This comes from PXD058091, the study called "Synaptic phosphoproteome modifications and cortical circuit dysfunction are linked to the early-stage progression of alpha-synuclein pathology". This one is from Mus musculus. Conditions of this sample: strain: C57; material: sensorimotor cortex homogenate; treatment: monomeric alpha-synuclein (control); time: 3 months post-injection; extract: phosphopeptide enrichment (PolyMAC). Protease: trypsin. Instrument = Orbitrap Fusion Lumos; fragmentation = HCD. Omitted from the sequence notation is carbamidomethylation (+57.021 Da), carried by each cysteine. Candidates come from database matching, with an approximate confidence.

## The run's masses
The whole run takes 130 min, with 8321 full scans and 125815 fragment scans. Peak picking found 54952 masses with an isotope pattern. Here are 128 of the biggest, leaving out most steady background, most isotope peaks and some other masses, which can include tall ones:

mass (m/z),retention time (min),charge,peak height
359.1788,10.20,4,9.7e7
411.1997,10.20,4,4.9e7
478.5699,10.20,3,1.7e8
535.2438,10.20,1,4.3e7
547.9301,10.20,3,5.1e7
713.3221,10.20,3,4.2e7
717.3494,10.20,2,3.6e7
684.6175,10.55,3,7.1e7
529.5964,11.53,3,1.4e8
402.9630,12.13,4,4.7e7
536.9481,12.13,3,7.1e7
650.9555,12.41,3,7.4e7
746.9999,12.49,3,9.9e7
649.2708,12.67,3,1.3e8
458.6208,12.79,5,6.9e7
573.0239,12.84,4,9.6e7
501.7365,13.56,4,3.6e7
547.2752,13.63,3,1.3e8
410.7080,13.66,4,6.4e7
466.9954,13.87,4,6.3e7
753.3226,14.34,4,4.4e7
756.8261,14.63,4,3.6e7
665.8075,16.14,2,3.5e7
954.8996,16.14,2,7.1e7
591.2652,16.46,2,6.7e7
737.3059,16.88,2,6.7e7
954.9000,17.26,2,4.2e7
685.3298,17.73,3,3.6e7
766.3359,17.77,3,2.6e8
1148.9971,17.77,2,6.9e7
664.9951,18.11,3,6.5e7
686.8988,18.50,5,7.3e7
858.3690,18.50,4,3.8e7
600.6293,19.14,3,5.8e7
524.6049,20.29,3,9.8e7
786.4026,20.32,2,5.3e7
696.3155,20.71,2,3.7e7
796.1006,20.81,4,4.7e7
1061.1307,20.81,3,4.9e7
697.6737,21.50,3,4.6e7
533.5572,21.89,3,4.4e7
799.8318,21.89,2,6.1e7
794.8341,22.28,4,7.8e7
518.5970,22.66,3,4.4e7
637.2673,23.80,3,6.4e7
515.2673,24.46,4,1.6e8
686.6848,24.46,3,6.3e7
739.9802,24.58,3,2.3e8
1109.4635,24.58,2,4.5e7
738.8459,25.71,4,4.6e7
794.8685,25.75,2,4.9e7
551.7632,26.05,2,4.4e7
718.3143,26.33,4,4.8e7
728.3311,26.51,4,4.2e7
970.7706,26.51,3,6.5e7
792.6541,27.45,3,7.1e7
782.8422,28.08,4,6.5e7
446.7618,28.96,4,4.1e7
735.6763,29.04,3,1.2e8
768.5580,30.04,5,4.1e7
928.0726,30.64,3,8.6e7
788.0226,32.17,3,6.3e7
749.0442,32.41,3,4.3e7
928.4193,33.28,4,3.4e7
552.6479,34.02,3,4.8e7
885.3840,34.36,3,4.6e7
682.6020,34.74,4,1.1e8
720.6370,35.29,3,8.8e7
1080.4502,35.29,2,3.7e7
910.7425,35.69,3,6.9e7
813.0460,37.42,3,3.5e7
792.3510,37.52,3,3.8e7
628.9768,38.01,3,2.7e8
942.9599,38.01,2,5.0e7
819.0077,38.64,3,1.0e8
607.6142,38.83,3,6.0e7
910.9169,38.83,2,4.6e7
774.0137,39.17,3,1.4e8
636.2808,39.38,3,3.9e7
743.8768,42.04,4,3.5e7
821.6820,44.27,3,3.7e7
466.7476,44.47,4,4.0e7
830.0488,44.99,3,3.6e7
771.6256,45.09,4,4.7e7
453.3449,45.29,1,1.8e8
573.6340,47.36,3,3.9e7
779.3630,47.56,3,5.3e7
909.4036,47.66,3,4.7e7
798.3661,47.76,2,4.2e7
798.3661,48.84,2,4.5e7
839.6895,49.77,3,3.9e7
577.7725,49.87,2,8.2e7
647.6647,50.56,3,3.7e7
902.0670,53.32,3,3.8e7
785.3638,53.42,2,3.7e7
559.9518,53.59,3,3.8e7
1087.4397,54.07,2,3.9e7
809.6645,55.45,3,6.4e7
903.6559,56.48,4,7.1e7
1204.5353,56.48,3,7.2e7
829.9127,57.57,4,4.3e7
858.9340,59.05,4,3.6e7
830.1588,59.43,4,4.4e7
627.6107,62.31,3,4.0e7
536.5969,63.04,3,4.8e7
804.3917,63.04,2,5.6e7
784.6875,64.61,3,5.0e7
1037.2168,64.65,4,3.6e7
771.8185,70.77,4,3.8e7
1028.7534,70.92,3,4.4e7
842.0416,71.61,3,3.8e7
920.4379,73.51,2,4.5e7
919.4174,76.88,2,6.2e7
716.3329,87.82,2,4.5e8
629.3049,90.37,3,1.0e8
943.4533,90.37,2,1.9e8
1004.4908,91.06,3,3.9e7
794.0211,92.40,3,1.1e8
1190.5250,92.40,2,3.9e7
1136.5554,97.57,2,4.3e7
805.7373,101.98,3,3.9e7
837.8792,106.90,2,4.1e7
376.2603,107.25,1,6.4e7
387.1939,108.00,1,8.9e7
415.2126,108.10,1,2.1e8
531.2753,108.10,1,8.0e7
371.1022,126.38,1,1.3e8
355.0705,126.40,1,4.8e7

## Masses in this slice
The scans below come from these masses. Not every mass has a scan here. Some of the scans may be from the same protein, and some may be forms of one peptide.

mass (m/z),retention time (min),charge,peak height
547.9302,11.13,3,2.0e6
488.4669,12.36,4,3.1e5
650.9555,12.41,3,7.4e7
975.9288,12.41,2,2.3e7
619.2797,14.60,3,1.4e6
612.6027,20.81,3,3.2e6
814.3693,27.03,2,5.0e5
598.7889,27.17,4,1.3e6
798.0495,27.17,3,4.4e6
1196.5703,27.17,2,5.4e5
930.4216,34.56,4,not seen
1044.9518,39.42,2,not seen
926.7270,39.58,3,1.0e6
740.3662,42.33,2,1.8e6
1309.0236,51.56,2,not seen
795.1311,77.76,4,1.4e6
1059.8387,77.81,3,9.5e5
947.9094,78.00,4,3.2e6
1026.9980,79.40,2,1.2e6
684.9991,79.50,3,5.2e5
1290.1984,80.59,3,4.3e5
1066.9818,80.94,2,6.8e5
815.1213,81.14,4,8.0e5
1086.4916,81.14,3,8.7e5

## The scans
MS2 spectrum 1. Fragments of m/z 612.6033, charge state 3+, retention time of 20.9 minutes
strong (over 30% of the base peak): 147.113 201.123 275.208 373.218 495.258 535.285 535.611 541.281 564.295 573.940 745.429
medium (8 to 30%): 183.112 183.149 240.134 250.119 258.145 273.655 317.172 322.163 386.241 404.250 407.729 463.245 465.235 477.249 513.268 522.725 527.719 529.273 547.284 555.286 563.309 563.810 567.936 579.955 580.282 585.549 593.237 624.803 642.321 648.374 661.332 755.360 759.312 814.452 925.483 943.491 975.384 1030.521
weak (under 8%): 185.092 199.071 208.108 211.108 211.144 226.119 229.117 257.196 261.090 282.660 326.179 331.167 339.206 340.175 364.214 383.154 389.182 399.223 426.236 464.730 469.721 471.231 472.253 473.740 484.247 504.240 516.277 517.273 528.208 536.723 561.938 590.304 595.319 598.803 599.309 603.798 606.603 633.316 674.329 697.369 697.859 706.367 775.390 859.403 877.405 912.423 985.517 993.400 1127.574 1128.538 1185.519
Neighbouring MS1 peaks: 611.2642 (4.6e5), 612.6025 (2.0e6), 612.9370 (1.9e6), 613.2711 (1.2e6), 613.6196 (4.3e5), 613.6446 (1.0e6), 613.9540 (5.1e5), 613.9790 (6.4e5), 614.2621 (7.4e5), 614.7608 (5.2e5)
Ions assigned: 147.11 is y1, 275.21 is y2, 404.25 is y3, 535.29 is y4, 648.37 is y5, 745.43 is y6, 373.22 is y6^2, 912.42 is y7, 229.12 is b2, 257.20 is y2-H2O, 386.24 is y3-H2O, 517.27 is y4-H2O, 364.21 is y6-H2O^2, 814.45 is y7-H3PO4, 407.73 is y7-H3PO4^2, 943.49 is y8-H3PO4, 472.25 is y8-H3PO4^2, 1030.52 is y9-H3PO4, 1127.57 is y10-H3PO4, 564.30 is y10-H3PO4^2, 755.36 is y13-H3PO4^2, 211.11 is b2-H2O, 339.21 is b3-H2O, 426.24 is b4-H2O, 513.27 is b5-H3PO4, 593.24 is b5-H2O, 993.40 is b9-H3PO4, 201.12 is a2, 606.60 is precursor-H2O^3, 389.18 is MEK internal
ID: EVKSS[Phospho]PSES[Phospho]PLMEKK (0.70) / EVKS[Phospho]SPSES[Phospho]PLMEKK (0.30)
The site of the modification is ambiguous.

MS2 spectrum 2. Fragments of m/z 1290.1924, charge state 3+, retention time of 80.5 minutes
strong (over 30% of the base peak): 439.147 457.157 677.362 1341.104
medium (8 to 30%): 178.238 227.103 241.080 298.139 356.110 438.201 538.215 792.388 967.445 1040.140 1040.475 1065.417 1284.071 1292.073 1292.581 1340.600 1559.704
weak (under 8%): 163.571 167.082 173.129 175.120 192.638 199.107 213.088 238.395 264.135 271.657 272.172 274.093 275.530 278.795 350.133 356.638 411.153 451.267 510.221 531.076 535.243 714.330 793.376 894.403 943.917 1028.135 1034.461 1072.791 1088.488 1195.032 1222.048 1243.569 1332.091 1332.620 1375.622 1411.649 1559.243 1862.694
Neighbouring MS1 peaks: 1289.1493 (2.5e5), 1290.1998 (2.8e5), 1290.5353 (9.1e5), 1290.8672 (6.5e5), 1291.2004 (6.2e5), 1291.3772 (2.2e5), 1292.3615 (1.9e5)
Ions assigned: 175.12 is y1, 451.27 is y3, 677.36 is y5, 792.39 is y6, 1195.03 is y19^2, 1243.57 is y20^2, 1292.07 is y21^2, 1340.60 is y22^2, 510.22 is y8-NH3^2, 1332.09 is y22-NH3^2, 241.08 is b2-H3PO4, 356.11 is b3-H3PO4, 457.16 is b4-H3PO4, 1862.69 is b17-H2O, 298.14 is PEA internal, 1292.58 is y21^2 iso1, 1341.10 is y22^2 iso1
ID: [Acetyl]-S[Phospho]EDTVPEAAS[Phospho]PPPSQGQHYFDRFSEDDPEYLR (0.80) / [Acetyl]-SEDT[Phospho]VPEAAS[Phospho]PPPSQGQHYFDRFSEDDPEYLR (0.10)
The site of the modification is ambiguous.

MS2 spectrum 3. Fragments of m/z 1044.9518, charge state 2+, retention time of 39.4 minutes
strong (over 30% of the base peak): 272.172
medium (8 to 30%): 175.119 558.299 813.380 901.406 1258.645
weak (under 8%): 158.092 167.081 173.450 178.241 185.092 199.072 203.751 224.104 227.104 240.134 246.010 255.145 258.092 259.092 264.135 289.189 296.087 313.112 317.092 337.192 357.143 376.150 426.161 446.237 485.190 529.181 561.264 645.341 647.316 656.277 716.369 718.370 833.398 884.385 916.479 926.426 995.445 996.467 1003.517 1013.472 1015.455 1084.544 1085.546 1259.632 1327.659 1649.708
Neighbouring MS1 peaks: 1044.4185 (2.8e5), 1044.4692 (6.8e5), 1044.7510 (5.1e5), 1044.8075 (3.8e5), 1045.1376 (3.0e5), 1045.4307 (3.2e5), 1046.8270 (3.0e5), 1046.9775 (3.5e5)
Ions assigned: 175.12 is y1, 558.30 is y5, 645.34 is y6, 716.37 is y7, 916.48 is y9, 1003.52 is y10, 1258.65 is y13, 158.09 is y1-NH3, 1327.66 is y14-H3PO4, 317.09 is b3-H2O
ID: SCSIDTS[Phospho]PGTSSLASPASQR (0.85)

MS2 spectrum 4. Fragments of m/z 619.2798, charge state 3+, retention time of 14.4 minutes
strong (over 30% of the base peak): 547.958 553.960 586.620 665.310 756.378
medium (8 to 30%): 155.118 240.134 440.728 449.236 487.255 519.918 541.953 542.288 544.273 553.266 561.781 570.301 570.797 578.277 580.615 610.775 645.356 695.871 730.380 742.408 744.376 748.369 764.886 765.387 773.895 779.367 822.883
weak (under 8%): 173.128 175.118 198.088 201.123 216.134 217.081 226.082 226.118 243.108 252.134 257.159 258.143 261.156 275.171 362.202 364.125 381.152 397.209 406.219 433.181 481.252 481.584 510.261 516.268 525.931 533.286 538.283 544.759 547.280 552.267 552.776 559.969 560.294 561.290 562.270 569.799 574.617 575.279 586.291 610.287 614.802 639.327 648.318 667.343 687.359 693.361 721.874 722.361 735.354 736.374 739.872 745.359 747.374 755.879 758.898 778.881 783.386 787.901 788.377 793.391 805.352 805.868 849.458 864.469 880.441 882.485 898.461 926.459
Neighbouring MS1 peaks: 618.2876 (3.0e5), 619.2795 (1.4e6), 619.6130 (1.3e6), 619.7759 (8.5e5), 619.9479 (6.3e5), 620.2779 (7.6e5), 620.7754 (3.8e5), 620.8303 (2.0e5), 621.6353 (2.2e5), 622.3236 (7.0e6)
Ions assigned: 275.17 is y2, 362.20 is y3, 449.24 is y4, 578.28 is y5, 665.31 is y6, 793.39 is y7, 397.21 is y7^2, 880.44 is y8, 440.73 is y8^2, 201.12 is b2, 257.16 is y2-H2O, 258.14 is y2-NH3, 639.33 is y12-H3PO4^2, 695.87 is y13-H3PO4^2, 779.37 is y14-H3PO4^2, 822.88 is y15-H3PO4^2, 547.28 is b10-H3PO4^2, 173.13 is a2, 586.62 is precursor-H3PO4^3
ID: LSS[Phospho]LRAS[Phospho]TSKSESSQK (0.60) / LSS[Phospho]LRAST[Phospho]SKSESSQK (0.30)
The site of the modification is ambiguous.

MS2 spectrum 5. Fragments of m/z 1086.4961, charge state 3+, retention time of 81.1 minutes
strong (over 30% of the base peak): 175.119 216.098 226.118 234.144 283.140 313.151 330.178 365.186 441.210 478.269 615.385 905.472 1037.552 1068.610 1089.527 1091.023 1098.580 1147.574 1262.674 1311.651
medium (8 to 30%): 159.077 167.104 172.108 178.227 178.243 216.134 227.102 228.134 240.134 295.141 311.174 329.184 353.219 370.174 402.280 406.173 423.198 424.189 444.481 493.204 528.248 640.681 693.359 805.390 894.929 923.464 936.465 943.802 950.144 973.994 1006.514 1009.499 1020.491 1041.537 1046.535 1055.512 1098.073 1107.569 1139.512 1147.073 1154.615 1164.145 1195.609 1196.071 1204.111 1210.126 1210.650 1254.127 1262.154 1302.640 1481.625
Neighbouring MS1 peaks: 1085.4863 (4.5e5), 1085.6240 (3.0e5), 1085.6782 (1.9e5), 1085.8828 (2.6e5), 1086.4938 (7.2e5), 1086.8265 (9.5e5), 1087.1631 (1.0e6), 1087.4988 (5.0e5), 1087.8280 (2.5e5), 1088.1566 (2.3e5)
Ions assigned: 234.14 is y2, 365.19 is y3, 478.27 is y4, 693.36 is y6, 923.46 is y8, 159.08 is b2, 216.10 is b3, 313.15 is b4, 441.21 is b5, 528.25 is b6, 216.13 is y2-H2O, 805.39 is y7-NH3, 1089.53 is y10-H3PO4, 1020.49 is y18-H3PO4^2, 1139.51 is y20-H3PO4^2, 1196.07 is y21-H3PO4^2, 295.14 is b4-H2O, 423.20 is b5-H2O, 424.19 is b5-NH3, 226.12 is AGP internal, 283.14 is GPQ internal, 311.17 is SQL-H2O internal, 329.18 is SQL internal, 370.17 is GPQS internal
ID: SAGPQSQLLAS[Phospho]VIAEKSRS[Phospho]PS[Phospho]TESQLMSK (0.40) / SAGPQSQLLASVIAEKS[Phospho]RS[Phospho]PS[Phospho]TESQLMSK (0.15) / SAGPQSQLLAS[Phospho]VIAEKSRS[Phospho]PST[Phospho]ESQLMSK (0.15) / SAGPQSQLLAS[Phospho]VIAEKS[Phospho]RSPS[Phospho]TESQLMSK (0.10)
The site of the modification is ambiguous.

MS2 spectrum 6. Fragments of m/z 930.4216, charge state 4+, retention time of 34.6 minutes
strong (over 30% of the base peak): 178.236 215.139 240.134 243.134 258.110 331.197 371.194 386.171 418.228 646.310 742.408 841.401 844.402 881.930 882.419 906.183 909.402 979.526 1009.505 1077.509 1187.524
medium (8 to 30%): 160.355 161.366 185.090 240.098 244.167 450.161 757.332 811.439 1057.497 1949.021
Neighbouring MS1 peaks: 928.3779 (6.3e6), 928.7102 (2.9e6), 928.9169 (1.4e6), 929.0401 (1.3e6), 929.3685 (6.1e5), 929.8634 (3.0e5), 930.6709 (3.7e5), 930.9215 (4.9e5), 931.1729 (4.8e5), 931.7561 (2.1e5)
Ions assigned: 331.20 is y3, 418.23 is y4, 742.41 is y7, 909.40 is y8, 1077.51 is y10, 243.13 is b2, 371.19 is b3, 757.33 is b6, 811.44 is y8-H3PO4, 979.53 is y10-H3PO4, 215.14 is a2, 185.09 is SP internal, 240.10 is EQ-H2O internal, 258.11 is EQ internal
ID: LEQEQEGEKDIATEKPGS[Phospho]PVKST[Phospho]PAS[Phospho]PVQSPSK (0.30) / LEQEQEGEKDIATEKPGS[Phospho]PVKS[Phospho]TPAS[Phospho]PVQSPSK (0.15) / LEQEQEGEKDIATEKPGSPVKS[Phospho]T[Phospho]PAS[Phospho]PVQSPSK (0.15) / LEQEQEGEKDIAT[Phospho]EKPGS[Phospho]PVKSTPAS[Phospho]PVQSPSK (0.10)
The site of the modification is ambiguous.

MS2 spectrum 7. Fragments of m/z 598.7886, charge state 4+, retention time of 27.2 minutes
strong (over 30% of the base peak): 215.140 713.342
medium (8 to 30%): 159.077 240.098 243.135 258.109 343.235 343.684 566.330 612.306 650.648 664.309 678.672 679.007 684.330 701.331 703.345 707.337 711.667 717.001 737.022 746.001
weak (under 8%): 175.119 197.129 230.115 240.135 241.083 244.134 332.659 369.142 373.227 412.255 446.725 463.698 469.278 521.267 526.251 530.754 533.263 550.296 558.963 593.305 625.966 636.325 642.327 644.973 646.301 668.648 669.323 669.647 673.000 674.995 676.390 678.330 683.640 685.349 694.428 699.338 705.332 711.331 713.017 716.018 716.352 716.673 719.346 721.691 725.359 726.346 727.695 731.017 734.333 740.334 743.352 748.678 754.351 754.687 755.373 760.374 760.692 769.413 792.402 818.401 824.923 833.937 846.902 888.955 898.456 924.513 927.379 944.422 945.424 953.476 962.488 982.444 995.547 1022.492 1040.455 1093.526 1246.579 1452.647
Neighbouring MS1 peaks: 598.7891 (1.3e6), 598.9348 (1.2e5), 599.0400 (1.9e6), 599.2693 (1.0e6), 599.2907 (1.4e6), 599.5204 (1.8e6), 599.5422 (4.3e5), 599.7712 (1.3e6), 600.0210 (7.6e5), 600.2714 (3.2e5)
Ions assigned: 343.24 is y3, 664.31 is y6, 332.66 is y6^2, 792.40 is y7, 1022.49 is y9, 1093.53 is y10, 725.36 is y13^2, 818.40 is y15^2, 243.14 is b2, 412.26 is y4-H3PO4, 469.28 is y5-H3PO4, 566.33 is y6-H3PO4, 646.30 is y6-H2O, 694.43 is y7-H3PO4, 924.51 is y9-H3PO4, 995.55 is y10-H3PO4, 676.39 is y13-H3PO4^2, 716.35 is y13-H2O^2, 769.41 is y15-H3PO4^2, 833.94 is y16-H3PO4^2, 962.49 is y18-H3PO4^2, 215.14 is a2
ID: LEQEQEGEKDIATEKPGS[Phospho]PVK (0.99)

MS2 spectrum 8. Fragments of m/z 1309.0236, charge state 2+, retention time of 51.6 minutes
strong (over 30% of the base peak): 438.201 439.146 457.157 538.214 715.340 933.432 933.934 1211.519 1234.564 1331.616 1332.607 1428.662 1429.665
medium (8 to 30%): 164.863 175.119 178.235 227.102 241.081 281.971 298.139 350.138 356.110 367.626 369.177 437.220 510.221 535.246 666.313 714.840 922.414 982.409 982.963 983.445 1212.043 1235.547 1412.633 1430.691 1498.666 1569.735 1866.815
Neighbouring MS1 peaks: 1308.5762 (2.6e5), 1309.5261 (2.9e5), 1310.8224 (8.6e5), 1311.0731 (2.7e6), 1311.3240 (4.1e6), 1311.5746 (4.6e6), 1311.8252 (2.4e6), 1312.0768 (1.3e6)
Ions assigned: 175.12 is y1, 437.22 is y3, 922.41 is y7, 1234.56 is y10, 1331.62 is y11, 666.31 is y11^2, 1428.66 is y12, 714.84 is y12^2, 1866.82 is y16, 982.41 is y17^2, 933.43 is y17-H3PO4^2, 982.96 is y18-H3PO4^2, 241.08 is b2-H3PO4, 356.11 is b3-H3PO4, 457.16 is b4-H3PO4, 298.14 is PEA internal, 369.18 is PEAA internal, 933.93 is y17-H3PO4^2 iso1, 1332.61 is y11 iso1, 1429.67 is y12 iso1
ID: [Acetyl]-S[Phospho]EDTVPEAAS[Phospho]PPPSQGQHYFDR (0.98)

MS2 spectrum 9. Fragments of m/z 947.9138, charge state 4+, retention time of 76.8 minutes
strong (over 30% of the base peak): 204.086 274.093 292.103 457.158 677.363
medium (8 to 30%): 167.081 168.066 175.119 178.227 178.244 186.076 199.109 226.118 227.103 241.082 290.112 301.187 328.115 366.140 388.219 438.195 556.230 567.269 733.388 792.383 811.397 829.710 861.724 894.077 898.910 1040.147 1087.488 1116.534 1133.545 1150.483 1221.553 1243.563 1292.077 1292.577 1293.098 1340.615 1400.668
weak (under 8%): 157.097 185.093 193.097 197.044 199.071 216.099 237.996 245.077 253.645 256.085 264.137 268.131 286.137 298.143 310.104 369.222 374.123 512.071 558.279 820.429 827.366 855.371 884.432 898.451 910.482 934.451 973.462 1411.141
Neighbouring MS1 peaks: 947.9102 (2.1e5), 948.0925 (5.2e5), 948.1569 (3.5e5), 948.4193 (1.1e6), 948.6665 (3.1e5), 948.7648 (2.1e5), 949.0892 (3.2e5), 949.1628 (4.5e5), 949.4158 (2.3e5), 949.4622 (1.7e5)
Ions assigned: 175.12 is y1, 677.36 is y5, 792.38 is y6, 1087.49 is y17^2, 1243.56 is y20^2, 1292.08 is y21^2, 861.72 is y21^3, 1340.62 is y22^2, 894.08 is y22^3, 374.12 is b3, 1411.14 is y24-NH3^2, 241.08 is b2-H2O, 457.16 is b4-H3PO4, 556.23 is b5-H3PO4, 298.14 is PEA internal, 328.12 is DDP internal, 1292.58 is y21^2 iso1
ID: [Acetyl]-SEDT[Phospho]VPEAASPPPSQGQHYFDRFSEDDPEYLR (0.40) / [Acetyl]-SEDTVPEAAS[Phospho]PPPSQGQHYFDRFSEDDPEYLR (0.40) / [Acetyl]-S[Phospho]EDTVPEAASPPPSQGQHYFDRFSEDDPEYLR (0.05)
The site of the modification is ambiguous.

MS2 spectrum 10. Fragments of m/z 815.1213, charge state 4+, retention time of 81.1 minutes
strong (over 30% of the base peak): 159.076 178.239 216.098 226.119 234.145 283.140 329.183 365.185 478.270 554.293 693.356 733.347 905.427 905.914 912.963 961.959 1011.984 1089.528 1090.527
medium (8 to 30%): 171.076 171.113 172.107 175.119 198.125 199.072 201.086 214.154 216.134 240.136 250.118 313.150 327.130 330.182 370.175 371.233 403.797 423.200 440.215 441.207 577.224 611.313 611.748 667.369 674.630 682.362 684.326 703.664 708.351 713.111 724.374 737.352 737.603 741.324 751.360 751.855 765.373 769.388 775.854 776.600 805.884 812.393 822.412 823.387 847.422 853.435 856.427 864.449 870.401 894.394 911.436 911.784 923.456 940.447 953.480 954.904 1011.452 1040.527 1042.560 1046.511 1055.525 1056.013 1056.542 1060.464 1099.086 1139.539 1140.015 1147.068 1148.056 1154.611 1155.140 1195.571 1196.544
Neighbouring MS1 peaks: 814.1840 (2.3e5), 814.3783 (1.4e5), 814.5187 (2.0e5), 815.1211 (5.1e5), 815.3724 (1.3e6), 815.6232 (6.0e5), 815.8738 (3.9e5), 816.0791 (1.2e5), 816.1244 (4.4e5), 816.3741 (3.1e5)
Ions assigned: 234.15 is y2, 365.19 is y3, 478.27 is y4, 693.36 is y6, 822.41 is y7, 923.46 is y8, 159.08 is b2, 216.10 is b3, 313.15 is b4, 441.21 is b5, 769.39 is b8, 1040.53 is b11, 216.13 is y2-H2O, 905.43 is y8-H2O, 1089.53 is y10-H3PO4, 1060.46 is y18-H3PO4^2, 423.20 is b5-H2O, 751.36 is b8-H2O, 864.45 is b9-H2O, 226.12 is AGP internal, 283.14 is GPQ internal, 329.18 is SQL internal, 370.18 is GPQS internal, 554.29 is PQSQL internal, 1090.53 is y10-H3PO4 iso1
ID: SAGPQSQLLASVIAEKS[Phospho]RS[Phospho]PS[Phospho]TESQLMSK (0.25) / SAGPQSQLLAS[Phospho]VIAEKSRS[Phospho]PS[Phospho]TESQLMSK (0.20) / SAGPQSQLLAS[Phospho]VIAEKS[Phospho]RSPS[Phospho]TESQLMSK (0.05) / SAGPQSQLLASVIAEKS[Phospho]RS[Phospho]PST[Phospho]ESQLMSK (0.05)
The site of the modification is ambiguous.

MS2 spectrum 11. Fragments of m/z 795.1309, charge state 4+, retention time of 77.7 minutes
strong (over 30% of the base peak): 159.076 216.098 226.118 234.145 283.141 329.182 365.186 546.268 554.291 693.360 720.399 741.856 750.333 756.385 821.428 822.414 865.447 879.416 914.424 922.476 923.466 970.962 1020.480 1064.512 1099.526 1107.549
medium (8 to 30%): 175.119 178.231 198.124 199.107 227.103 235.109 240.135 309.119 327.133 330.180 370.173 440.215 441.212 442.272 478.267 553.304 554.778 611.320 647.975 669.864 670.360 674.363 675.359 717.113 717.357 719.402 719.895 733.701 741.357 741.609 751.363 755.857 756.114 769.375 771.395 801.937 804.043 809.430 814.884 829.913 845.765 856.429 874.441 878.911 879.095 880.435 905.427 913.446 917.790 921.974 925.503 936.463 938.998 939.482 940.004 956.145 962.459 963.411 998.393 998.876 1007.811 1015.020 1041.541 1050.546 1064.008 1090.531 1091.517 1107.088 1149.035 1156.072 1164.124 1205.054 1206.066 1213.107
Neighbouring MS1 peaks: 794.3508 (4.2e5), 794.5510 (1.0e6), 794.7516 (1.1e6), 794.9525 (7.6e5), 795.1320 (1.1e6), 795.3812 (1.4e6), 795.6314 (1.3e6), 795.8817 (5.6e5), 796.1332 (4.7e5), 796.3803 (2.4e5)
Ions assigned: 234.15 is y2, 365.19 is y3, 478.27 is y4, 693.36 is y6, 822.41 is y7, 923.47 is y8, 1107.55 is y10, 963.41 is y16^2, 1205.05 is y21^2, 741.36 is y26^4, 159.08 is b2, 216.10 is b3, 441.21 is b5, 769.38 is b8, 874.44 is b17^2, 675.36 is y6-H2O, 905.43 is y8-H2O, 750.33 is y13-H3PO4^2, 878.91 is y15-H3PO4^2, 914.42 is y16-H3PO4^2, 970.96 is y17-H3PO4^2, 1020.48 is y18-H3PO4^2, 1064.01 is y19-H3PO4^2, 1099.53 is y20-H3PO4^2, 1156.07 is y21-H3PO4^2, 751.36 is b8-H2O, 865.45 is b9-NH3, 936.46 is b10-NH3, 226.12 is AGP internal, 283.14 is GPQ internal, 329.18 is SQL internal, 370.17 is GPQS internal, 554.29 is PQSQL internal, 741.61 is y26^4 iso1, 741.86 is y26^4 iso2, 879.42 is y15-H3PO4^2 iso1, 1064.51 is y19-H3PO4^2 iso1
ID: SAGPQSQLLASVIAEKS[Phospho]RS[Phospho]PSTESQLMSK (0.85) / SAGPQSQLLASVIAEKSRS[Phospho]PS[Phospho]TESQLMSK (0.05)
The site of the modification is ambiguous.

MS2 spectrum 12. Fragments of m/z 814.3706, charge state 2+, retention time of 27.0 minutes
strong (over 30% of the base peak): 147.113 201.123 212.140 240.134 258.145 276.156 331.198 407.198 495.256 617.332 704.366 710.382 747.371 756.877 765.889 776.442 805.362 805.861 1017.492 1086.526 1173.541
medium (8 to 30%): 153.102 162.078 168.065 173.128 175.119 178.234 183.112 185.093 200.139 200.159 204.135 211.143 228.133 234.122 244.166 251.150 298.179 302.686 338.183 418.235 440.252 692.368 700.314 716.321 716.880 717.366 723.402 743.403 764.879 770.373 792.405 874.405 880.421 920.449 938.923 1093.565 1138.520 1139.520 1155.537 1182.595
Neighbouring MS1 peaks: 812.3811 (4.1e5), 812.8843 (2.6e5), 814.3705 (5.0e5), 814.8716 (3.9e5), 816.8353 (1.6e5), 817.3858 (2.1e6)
Ions assigned: 147.11 is y1, 276.16 is y2, 407.20 is y3, 617.33 is y5, 704.37 is y6, 920.45 is y8, 1017.49 is y9, 700.31 is y12^2, 258.15 is y2-H2O, 1086.53 is y10-H3PO4, 1173.54 is y11-H3PO4, 201.12 is a2, 805.36 is precursor-H2O^2, 805.86 is precursor-NH3^2, 298.18 is SPL internal
ID: EVKSS[Phospho]PSESPLMEK (0.80) / EVKS[Phospho]SPSESPLMEK (0.20)
The site of the modification is ambiguous.

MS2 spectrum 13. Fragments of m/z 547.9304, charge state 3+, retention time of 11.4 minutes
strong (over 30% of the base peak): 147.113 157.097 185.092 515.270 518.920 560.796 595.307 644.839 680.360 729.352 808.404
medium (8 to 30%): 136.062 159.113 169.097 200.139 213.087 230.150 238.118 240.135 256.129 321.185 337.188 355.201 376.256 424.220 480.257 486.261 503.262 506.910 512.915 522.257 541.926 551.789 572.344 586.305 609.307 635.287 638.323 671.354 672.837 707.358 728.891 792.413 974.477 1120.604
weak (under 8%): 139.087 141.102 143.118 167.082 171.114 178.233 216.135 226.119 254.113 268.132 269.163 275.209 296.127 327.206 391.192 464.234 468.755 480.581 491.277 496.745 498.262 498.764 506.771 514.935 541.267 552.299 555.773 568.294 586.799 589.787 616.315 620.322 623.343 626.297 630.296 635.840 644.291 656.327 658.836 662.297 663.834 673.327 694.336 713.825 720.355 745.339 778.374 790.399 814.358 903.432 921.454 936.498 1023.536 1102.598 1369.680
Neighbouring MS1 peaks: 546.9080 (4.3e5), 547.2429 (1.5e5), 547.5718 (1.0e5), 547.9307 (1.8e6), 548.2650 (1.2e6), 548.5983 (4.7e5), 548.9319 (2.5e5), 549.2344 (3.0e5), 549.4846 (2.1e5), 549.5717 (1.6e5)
Ions assigned: 147.11 is y1, 275.21 is y2, 376.26 is y3, 491.28 is y4, 620.32 is y5, 707.36 is y6, 808.40 is y7, 936.50 is y8, 468.76 is y8^2, 1023.54 is y9, 1120.60 is y10, 560.80 is y10^2, 644.29 is y11^2, 729.35 is y13^2, 518.92 is y14^3, 185.09 is b2, 256.13 is b3, 355.20 is b4, 790.40 is y7-H2O, 503.26 is y9-H2O^2, 551.79 is y10-H2O^2, 595.31 is y11-H3PO4^2, 635.29 is y11-H2O^2, 644.84 is y12-H3PO4^2, 680.36 is y13-H3PO4^2, 720.36 is y13-H2O^2, 728.89 is y14-H3PO4^2, 167.08 is b2-H2O, 238.12 is b3-H2O, 337.19 is b4-H2O, 424.22 is b5-H3PO4, 157.10 is a2, 515.27 is precursor-H3PO4^3, 541.93 is precursor-H2O^3, 141.10 is PA-CO internal, 143.12 is AV-CO internal, 169.10 is PA internal, 171.11 is AV internal, 216.14 is SK internal, 230.15 is KT internal
ID: SPAVS[Phospho]PSKTSEDTKK (0.99)

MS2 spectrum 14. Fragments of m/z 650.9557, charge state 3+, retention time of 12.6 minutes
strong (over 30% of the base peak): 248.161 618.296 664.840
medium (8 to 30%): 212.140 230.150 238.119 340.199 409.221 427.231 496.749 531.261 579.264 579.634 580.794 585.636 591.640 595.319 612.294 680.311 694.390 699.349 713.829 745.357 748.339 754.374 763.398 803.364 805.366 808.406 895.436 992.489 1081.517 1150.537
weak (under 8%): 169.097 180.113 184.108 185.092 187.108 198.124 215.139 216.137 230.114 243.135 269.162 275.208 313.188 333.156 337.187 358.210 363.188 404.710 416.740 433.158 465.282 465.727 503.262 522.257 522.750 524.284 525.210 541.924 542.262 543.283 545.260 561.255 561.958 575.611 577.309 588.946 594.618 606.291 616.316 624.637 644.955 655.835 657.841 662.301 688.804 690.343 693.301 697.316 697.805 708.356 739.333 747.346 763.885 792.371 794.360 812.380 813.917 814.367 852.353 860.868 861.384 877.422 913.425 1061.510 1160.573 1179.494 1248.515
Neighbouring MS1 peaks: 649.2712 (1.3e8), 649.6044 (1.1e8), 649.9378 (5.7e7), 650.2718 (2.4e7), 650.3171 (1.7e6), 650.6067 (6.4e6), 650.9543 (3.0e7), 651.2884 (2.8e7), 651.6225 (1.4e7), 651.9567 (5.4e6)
Ions assigned: 248.16 is y2, 363.19 is y3, 579.26 is y5, 680.31 is y6, 808.41 is y7, 404.71 is y7^2, 895.44 is y8, 992.49 is y9, 496.75 is y9^2, 713.83 is y13^2, 861.38 is y15^2, 230.11 is b3, 358.21 is b4, 525.21 is b5, 693.30 is b7, 792.37 is b8, 852.35 is b16^2, 230.15 is y2-H2O, 561.26 is y5-H2O, 662.30 is y6-H2O, 877.42 is y8-H2O, 1061.51 is y10-H3PO4, 531.26 is y10-H3PO4^2, 1160.57 is y11-H3PO4, 580.79 is y11-H3PO4^2, 616.32 is y12-H3PO4^2, 664.84 is y13-H3PO4^2, 748.34 is y14-H3PO4^2, 812.38 is y15-H3PO4^2, 340.20 is b4-H2O, 427.23 is b5-H3PO4, 524.28 is b6-H3PO4, 595.32 is b7-H3PO4, 694.39 is b8-H3PO4, 803.36 is b16-H3PO4^2, 618.30 is precursor-H3PO4^3, 644.96 is precursor-H2O^3, 169.10 is PA internal, 185.09 is PS internal, 198.12 is SK-H2O internal, 216.14 is SK internal, 313.19 is PSK internal, 433.16 is TSED internal
ID: AGTKS[Phospho]PAVS[Phospho]PSKTSEDTK (0.98)

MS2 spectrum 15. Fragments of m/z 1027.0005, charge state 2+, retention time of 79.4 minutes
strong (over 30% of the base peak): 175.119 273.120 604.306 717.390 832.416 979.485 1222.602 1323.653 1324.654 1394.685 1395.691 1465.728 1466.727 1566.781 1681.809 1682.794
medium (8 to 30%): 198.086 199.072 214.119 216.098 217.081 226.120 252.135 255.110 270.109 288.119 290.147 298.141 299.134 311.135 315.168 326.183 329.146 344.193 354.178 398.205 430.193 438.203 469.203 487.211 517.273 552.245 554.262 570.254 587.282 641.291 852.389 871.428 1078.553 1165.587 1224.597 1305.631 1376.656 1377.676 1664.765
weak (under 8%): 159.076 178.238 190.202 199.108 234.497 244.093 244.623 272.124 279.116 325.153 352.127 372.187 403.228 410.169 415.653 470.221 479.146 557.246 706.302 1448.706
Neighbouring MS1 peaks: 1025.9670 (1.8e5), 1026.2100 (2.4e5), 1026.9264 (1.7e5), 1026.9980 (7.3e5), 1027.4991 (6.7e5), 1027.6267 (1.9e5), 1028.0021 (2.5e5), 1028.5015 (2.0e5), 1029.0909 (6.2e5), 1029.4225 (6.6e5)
Ions assigned: 175.12 is y1, 290.15 is y2, 403.23 is y3, 517.27 is y4, 604.31 is y5, 717.39 is y6, 832.42 is y7, 979.49 is y8, 1078.55 is y9, 1165.59 is y10, 1222.60 is y11, 1323.65 is y12, 1394.69 is y13, 1465.73 is y14, 1566.78 is y15, 1681.81 is y16, 159.08 is b2, 216.10 is b3, 273.12 is b4, 372.19 is b5, 487.21 is b6, 587.28 is y5-NH3, 1305.63 is y12-H2O, 1377.68 is y13-NH3, 1448.71 is y14-NH3, 1664.77 is y16-NH3, 198.09 is b3-H2O, 255.11 is b4-H2O, 354.18 is b5-H2O, 469.20 is b6-H2O, 570.25 is b7-H2O, 641.29 is b8-H2O, 344.19 is a5, 199.07 is DT-H2O internal, 214.12 is GGV internal, 217.08 is DT internal, 270.11 is DTA-H2O internal, 272.12 is GVD internal, 288.12 is DTA internal, 315.17 is ISN internal, 329.15 is GGVD internal, 430.19 is DISN internal, 1324.65 is y12 iso1, 1395.69 is y13 iso1, 1466.73 is y14 iso1
ID: GTGGVDTAATGSVFDISNLDR (0.99)

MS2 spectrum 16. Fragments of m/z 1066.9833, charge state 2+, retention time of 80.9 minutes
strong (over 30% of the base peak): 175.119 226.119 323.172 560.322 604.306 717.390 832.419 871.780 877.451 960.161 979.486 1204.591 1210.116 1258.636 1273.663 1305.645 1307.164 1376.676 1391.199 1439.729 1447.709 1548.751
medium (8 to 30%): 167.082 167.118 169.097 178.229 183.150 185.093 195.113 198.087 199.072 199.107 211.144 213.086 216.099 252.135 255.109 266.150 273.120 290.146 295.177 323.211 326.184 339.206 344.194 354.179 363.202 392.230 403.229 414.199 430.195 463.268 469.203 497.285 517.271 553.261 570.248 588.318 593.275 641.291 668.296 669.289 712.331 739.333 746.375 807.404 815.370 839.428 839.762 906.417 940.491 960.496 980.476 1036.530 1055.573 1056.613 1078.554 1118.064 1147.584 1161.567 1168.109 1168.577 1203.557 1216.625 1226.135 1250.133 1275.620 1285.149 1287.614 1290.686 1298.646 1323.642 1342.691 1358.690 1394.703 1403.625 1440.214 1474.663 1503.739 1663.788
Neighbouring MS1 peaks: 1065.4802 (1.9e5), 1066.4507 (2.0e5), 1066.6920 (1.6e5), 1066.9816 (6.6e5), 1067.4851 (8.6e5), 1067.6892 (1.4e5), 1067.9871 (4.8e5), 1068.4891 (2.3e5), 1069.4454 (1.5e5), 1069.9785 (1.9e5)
Compared with scan 15, the neutral mass is about 79.97 Da heavier. Recurring here: scan 15's y2, y3, y4, y5, y6, y7, y8 and y9. Shifted by that mass: that scan's y12 to 1403.63, y13 to 1474.66.
Ions assigned: 175.12 is y1, 290.15 is y2, 403.23 is y3, 517.27 is y4, 604.31 is y5, 717.39 is y6, 832.42 is y7, 979.49 is y8, 1078.55 is y9, 1403.63 is y12, 1474.66 is y13, 216.10 is b3, 273.12 is b4, 1147.58 is y10-H3PO4, 1204.59 is y11-H3PO4, 1305.65 is y12-H3PO4, 1376.68 is y13-H3PO4, 1447.71 is y14-H3PO4, 1548.75 is y15-H3PO4, 815.37 is y15-NH3^2, 1663.79 is y16-H3PO4, 198.09 is b3-H2O, 255.11 is b4-H2O, 354.18 is b5-H2O, 469.20 is b6-H2O, 570.25 is b7-H2O, 641.29 is b8-H2O, 712.33 is b9-H2O, 1203.56 is b14-H3PO4, 430.20 is DISN internal
ID: GTGGVDTAATGS[Phospho]VFDISNLDR (0.98)

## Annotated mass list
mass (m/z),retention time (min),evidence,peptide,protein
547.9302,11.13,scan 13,SPAVS[Phospho]PSKTSEDTKK,Add2
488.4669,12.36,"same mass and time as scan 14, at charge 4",AGTKS[Phospho]PAVS[Phospho]PSKTSEDTK,Add2
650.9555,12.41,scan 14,AGTKS[Phospho]PAVS[Phospho]PSKTSEDTK,Add2
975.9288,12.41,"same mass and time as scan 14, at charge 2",AGTKS[Phospho]PAVS[Phospho]PSKTSEDTK,Add2
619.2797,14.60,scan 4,LSS[Phospho]LRAS[Phospho]TSKSESSQK (site uncertain),Rps6
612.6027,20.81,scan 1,EVKSS[Phospho]PSES[Phospho]PLMEKK (site uncertain),Slc20a1
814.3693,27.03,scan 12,EVKSS[Phospho]PSESPLMEK (site uncertain),Slc20a1
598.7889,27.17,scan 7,LEQEQEGEKDIATEKPGS[Phospho]PVK,Add2
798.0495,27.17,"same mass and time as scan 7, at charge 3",LEQEQEGEKDIATEKPGS[Phospho]PVK,Add2
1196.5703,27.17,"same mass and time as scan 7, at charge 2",LEQEQEGEKDIATEKPGS[Phospho]PVK,Add2
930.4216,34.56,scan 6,LEQEQEGEKDIATEKPGS[Phospho]PVKST[Phospho]PAS[Phospho]PVQSPSK (only a guess),"Add2, if the peptide is right"
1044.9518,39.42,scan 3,SCSIDTS[Phospho]PGTSSLASPASQR,Limk1
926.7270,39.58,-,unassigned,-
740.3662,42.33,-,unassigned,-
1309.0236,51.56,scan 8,[Acetyl]-S[Phospho]EDTVPEAAS[Phospho]PPPSQGQHYFDR,Add2
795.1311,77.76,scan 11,SAGPQSQLLASVIAEKS[Phospho]RS[Phospho]PSTESQLMSK (site uncertain),Add2
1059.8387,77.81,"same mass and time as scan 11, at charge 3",SAGPQSQLLASVIAEKS[Phospho]RS[Phospho]PSTESQLMSK (site uncertain),Add2
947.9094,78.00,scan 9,[Acetyl]-SEDT[Phospho]VPEAASPPPSQGQHYFDRFSEDDPEYLR (site uncertain),Add2
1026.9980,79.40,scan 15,GTGGVDTAATGSVFDISNLDR,Ckmt1
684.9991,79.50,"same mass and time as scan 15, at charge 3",GTGGVDTAATGSVFDISNLDR,Ckmt1
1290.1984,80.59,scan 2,[Acetyl]-S[Phospho]EDTVPEAAS[Phospho]PPPSQGQHYFDRFSEDDPEYLR (site uncertain),Add2
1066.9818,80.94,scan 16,GTGGVDTAATGS[Phospho]VFDISNLDR,Ckmt1
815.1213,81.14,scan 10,SAGPQSQLLASVIAEKS[Phospho]RS[Phospho]PS[Phospho]TESQLMSK (only a guess),"Add2, if the peptide is right"
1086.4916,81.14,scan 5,SAGPQSQLLAS[Phospho]VIAEKSRS[Phospho]PS[Phospho]TESQLMSK (only a guess),"Add2, if the peptide is right"

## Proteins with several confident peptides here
- Scans 1 and 12: 2 peptides of Sodium-dependent phosphate transporter 1 (Slc20a1, Q61609). These scans cover residues 265-279 of its 681 residues.
- Scans 2, 7, 8, 9, 11, 13 and 14: 6 peptides of Beta-adducin (Add2, Q9QYB8). These scans cover residues 2-33, 512-540, 577-597 and 610-628 of its 725 residues. Scans 5, 6 and 10 may belong here too.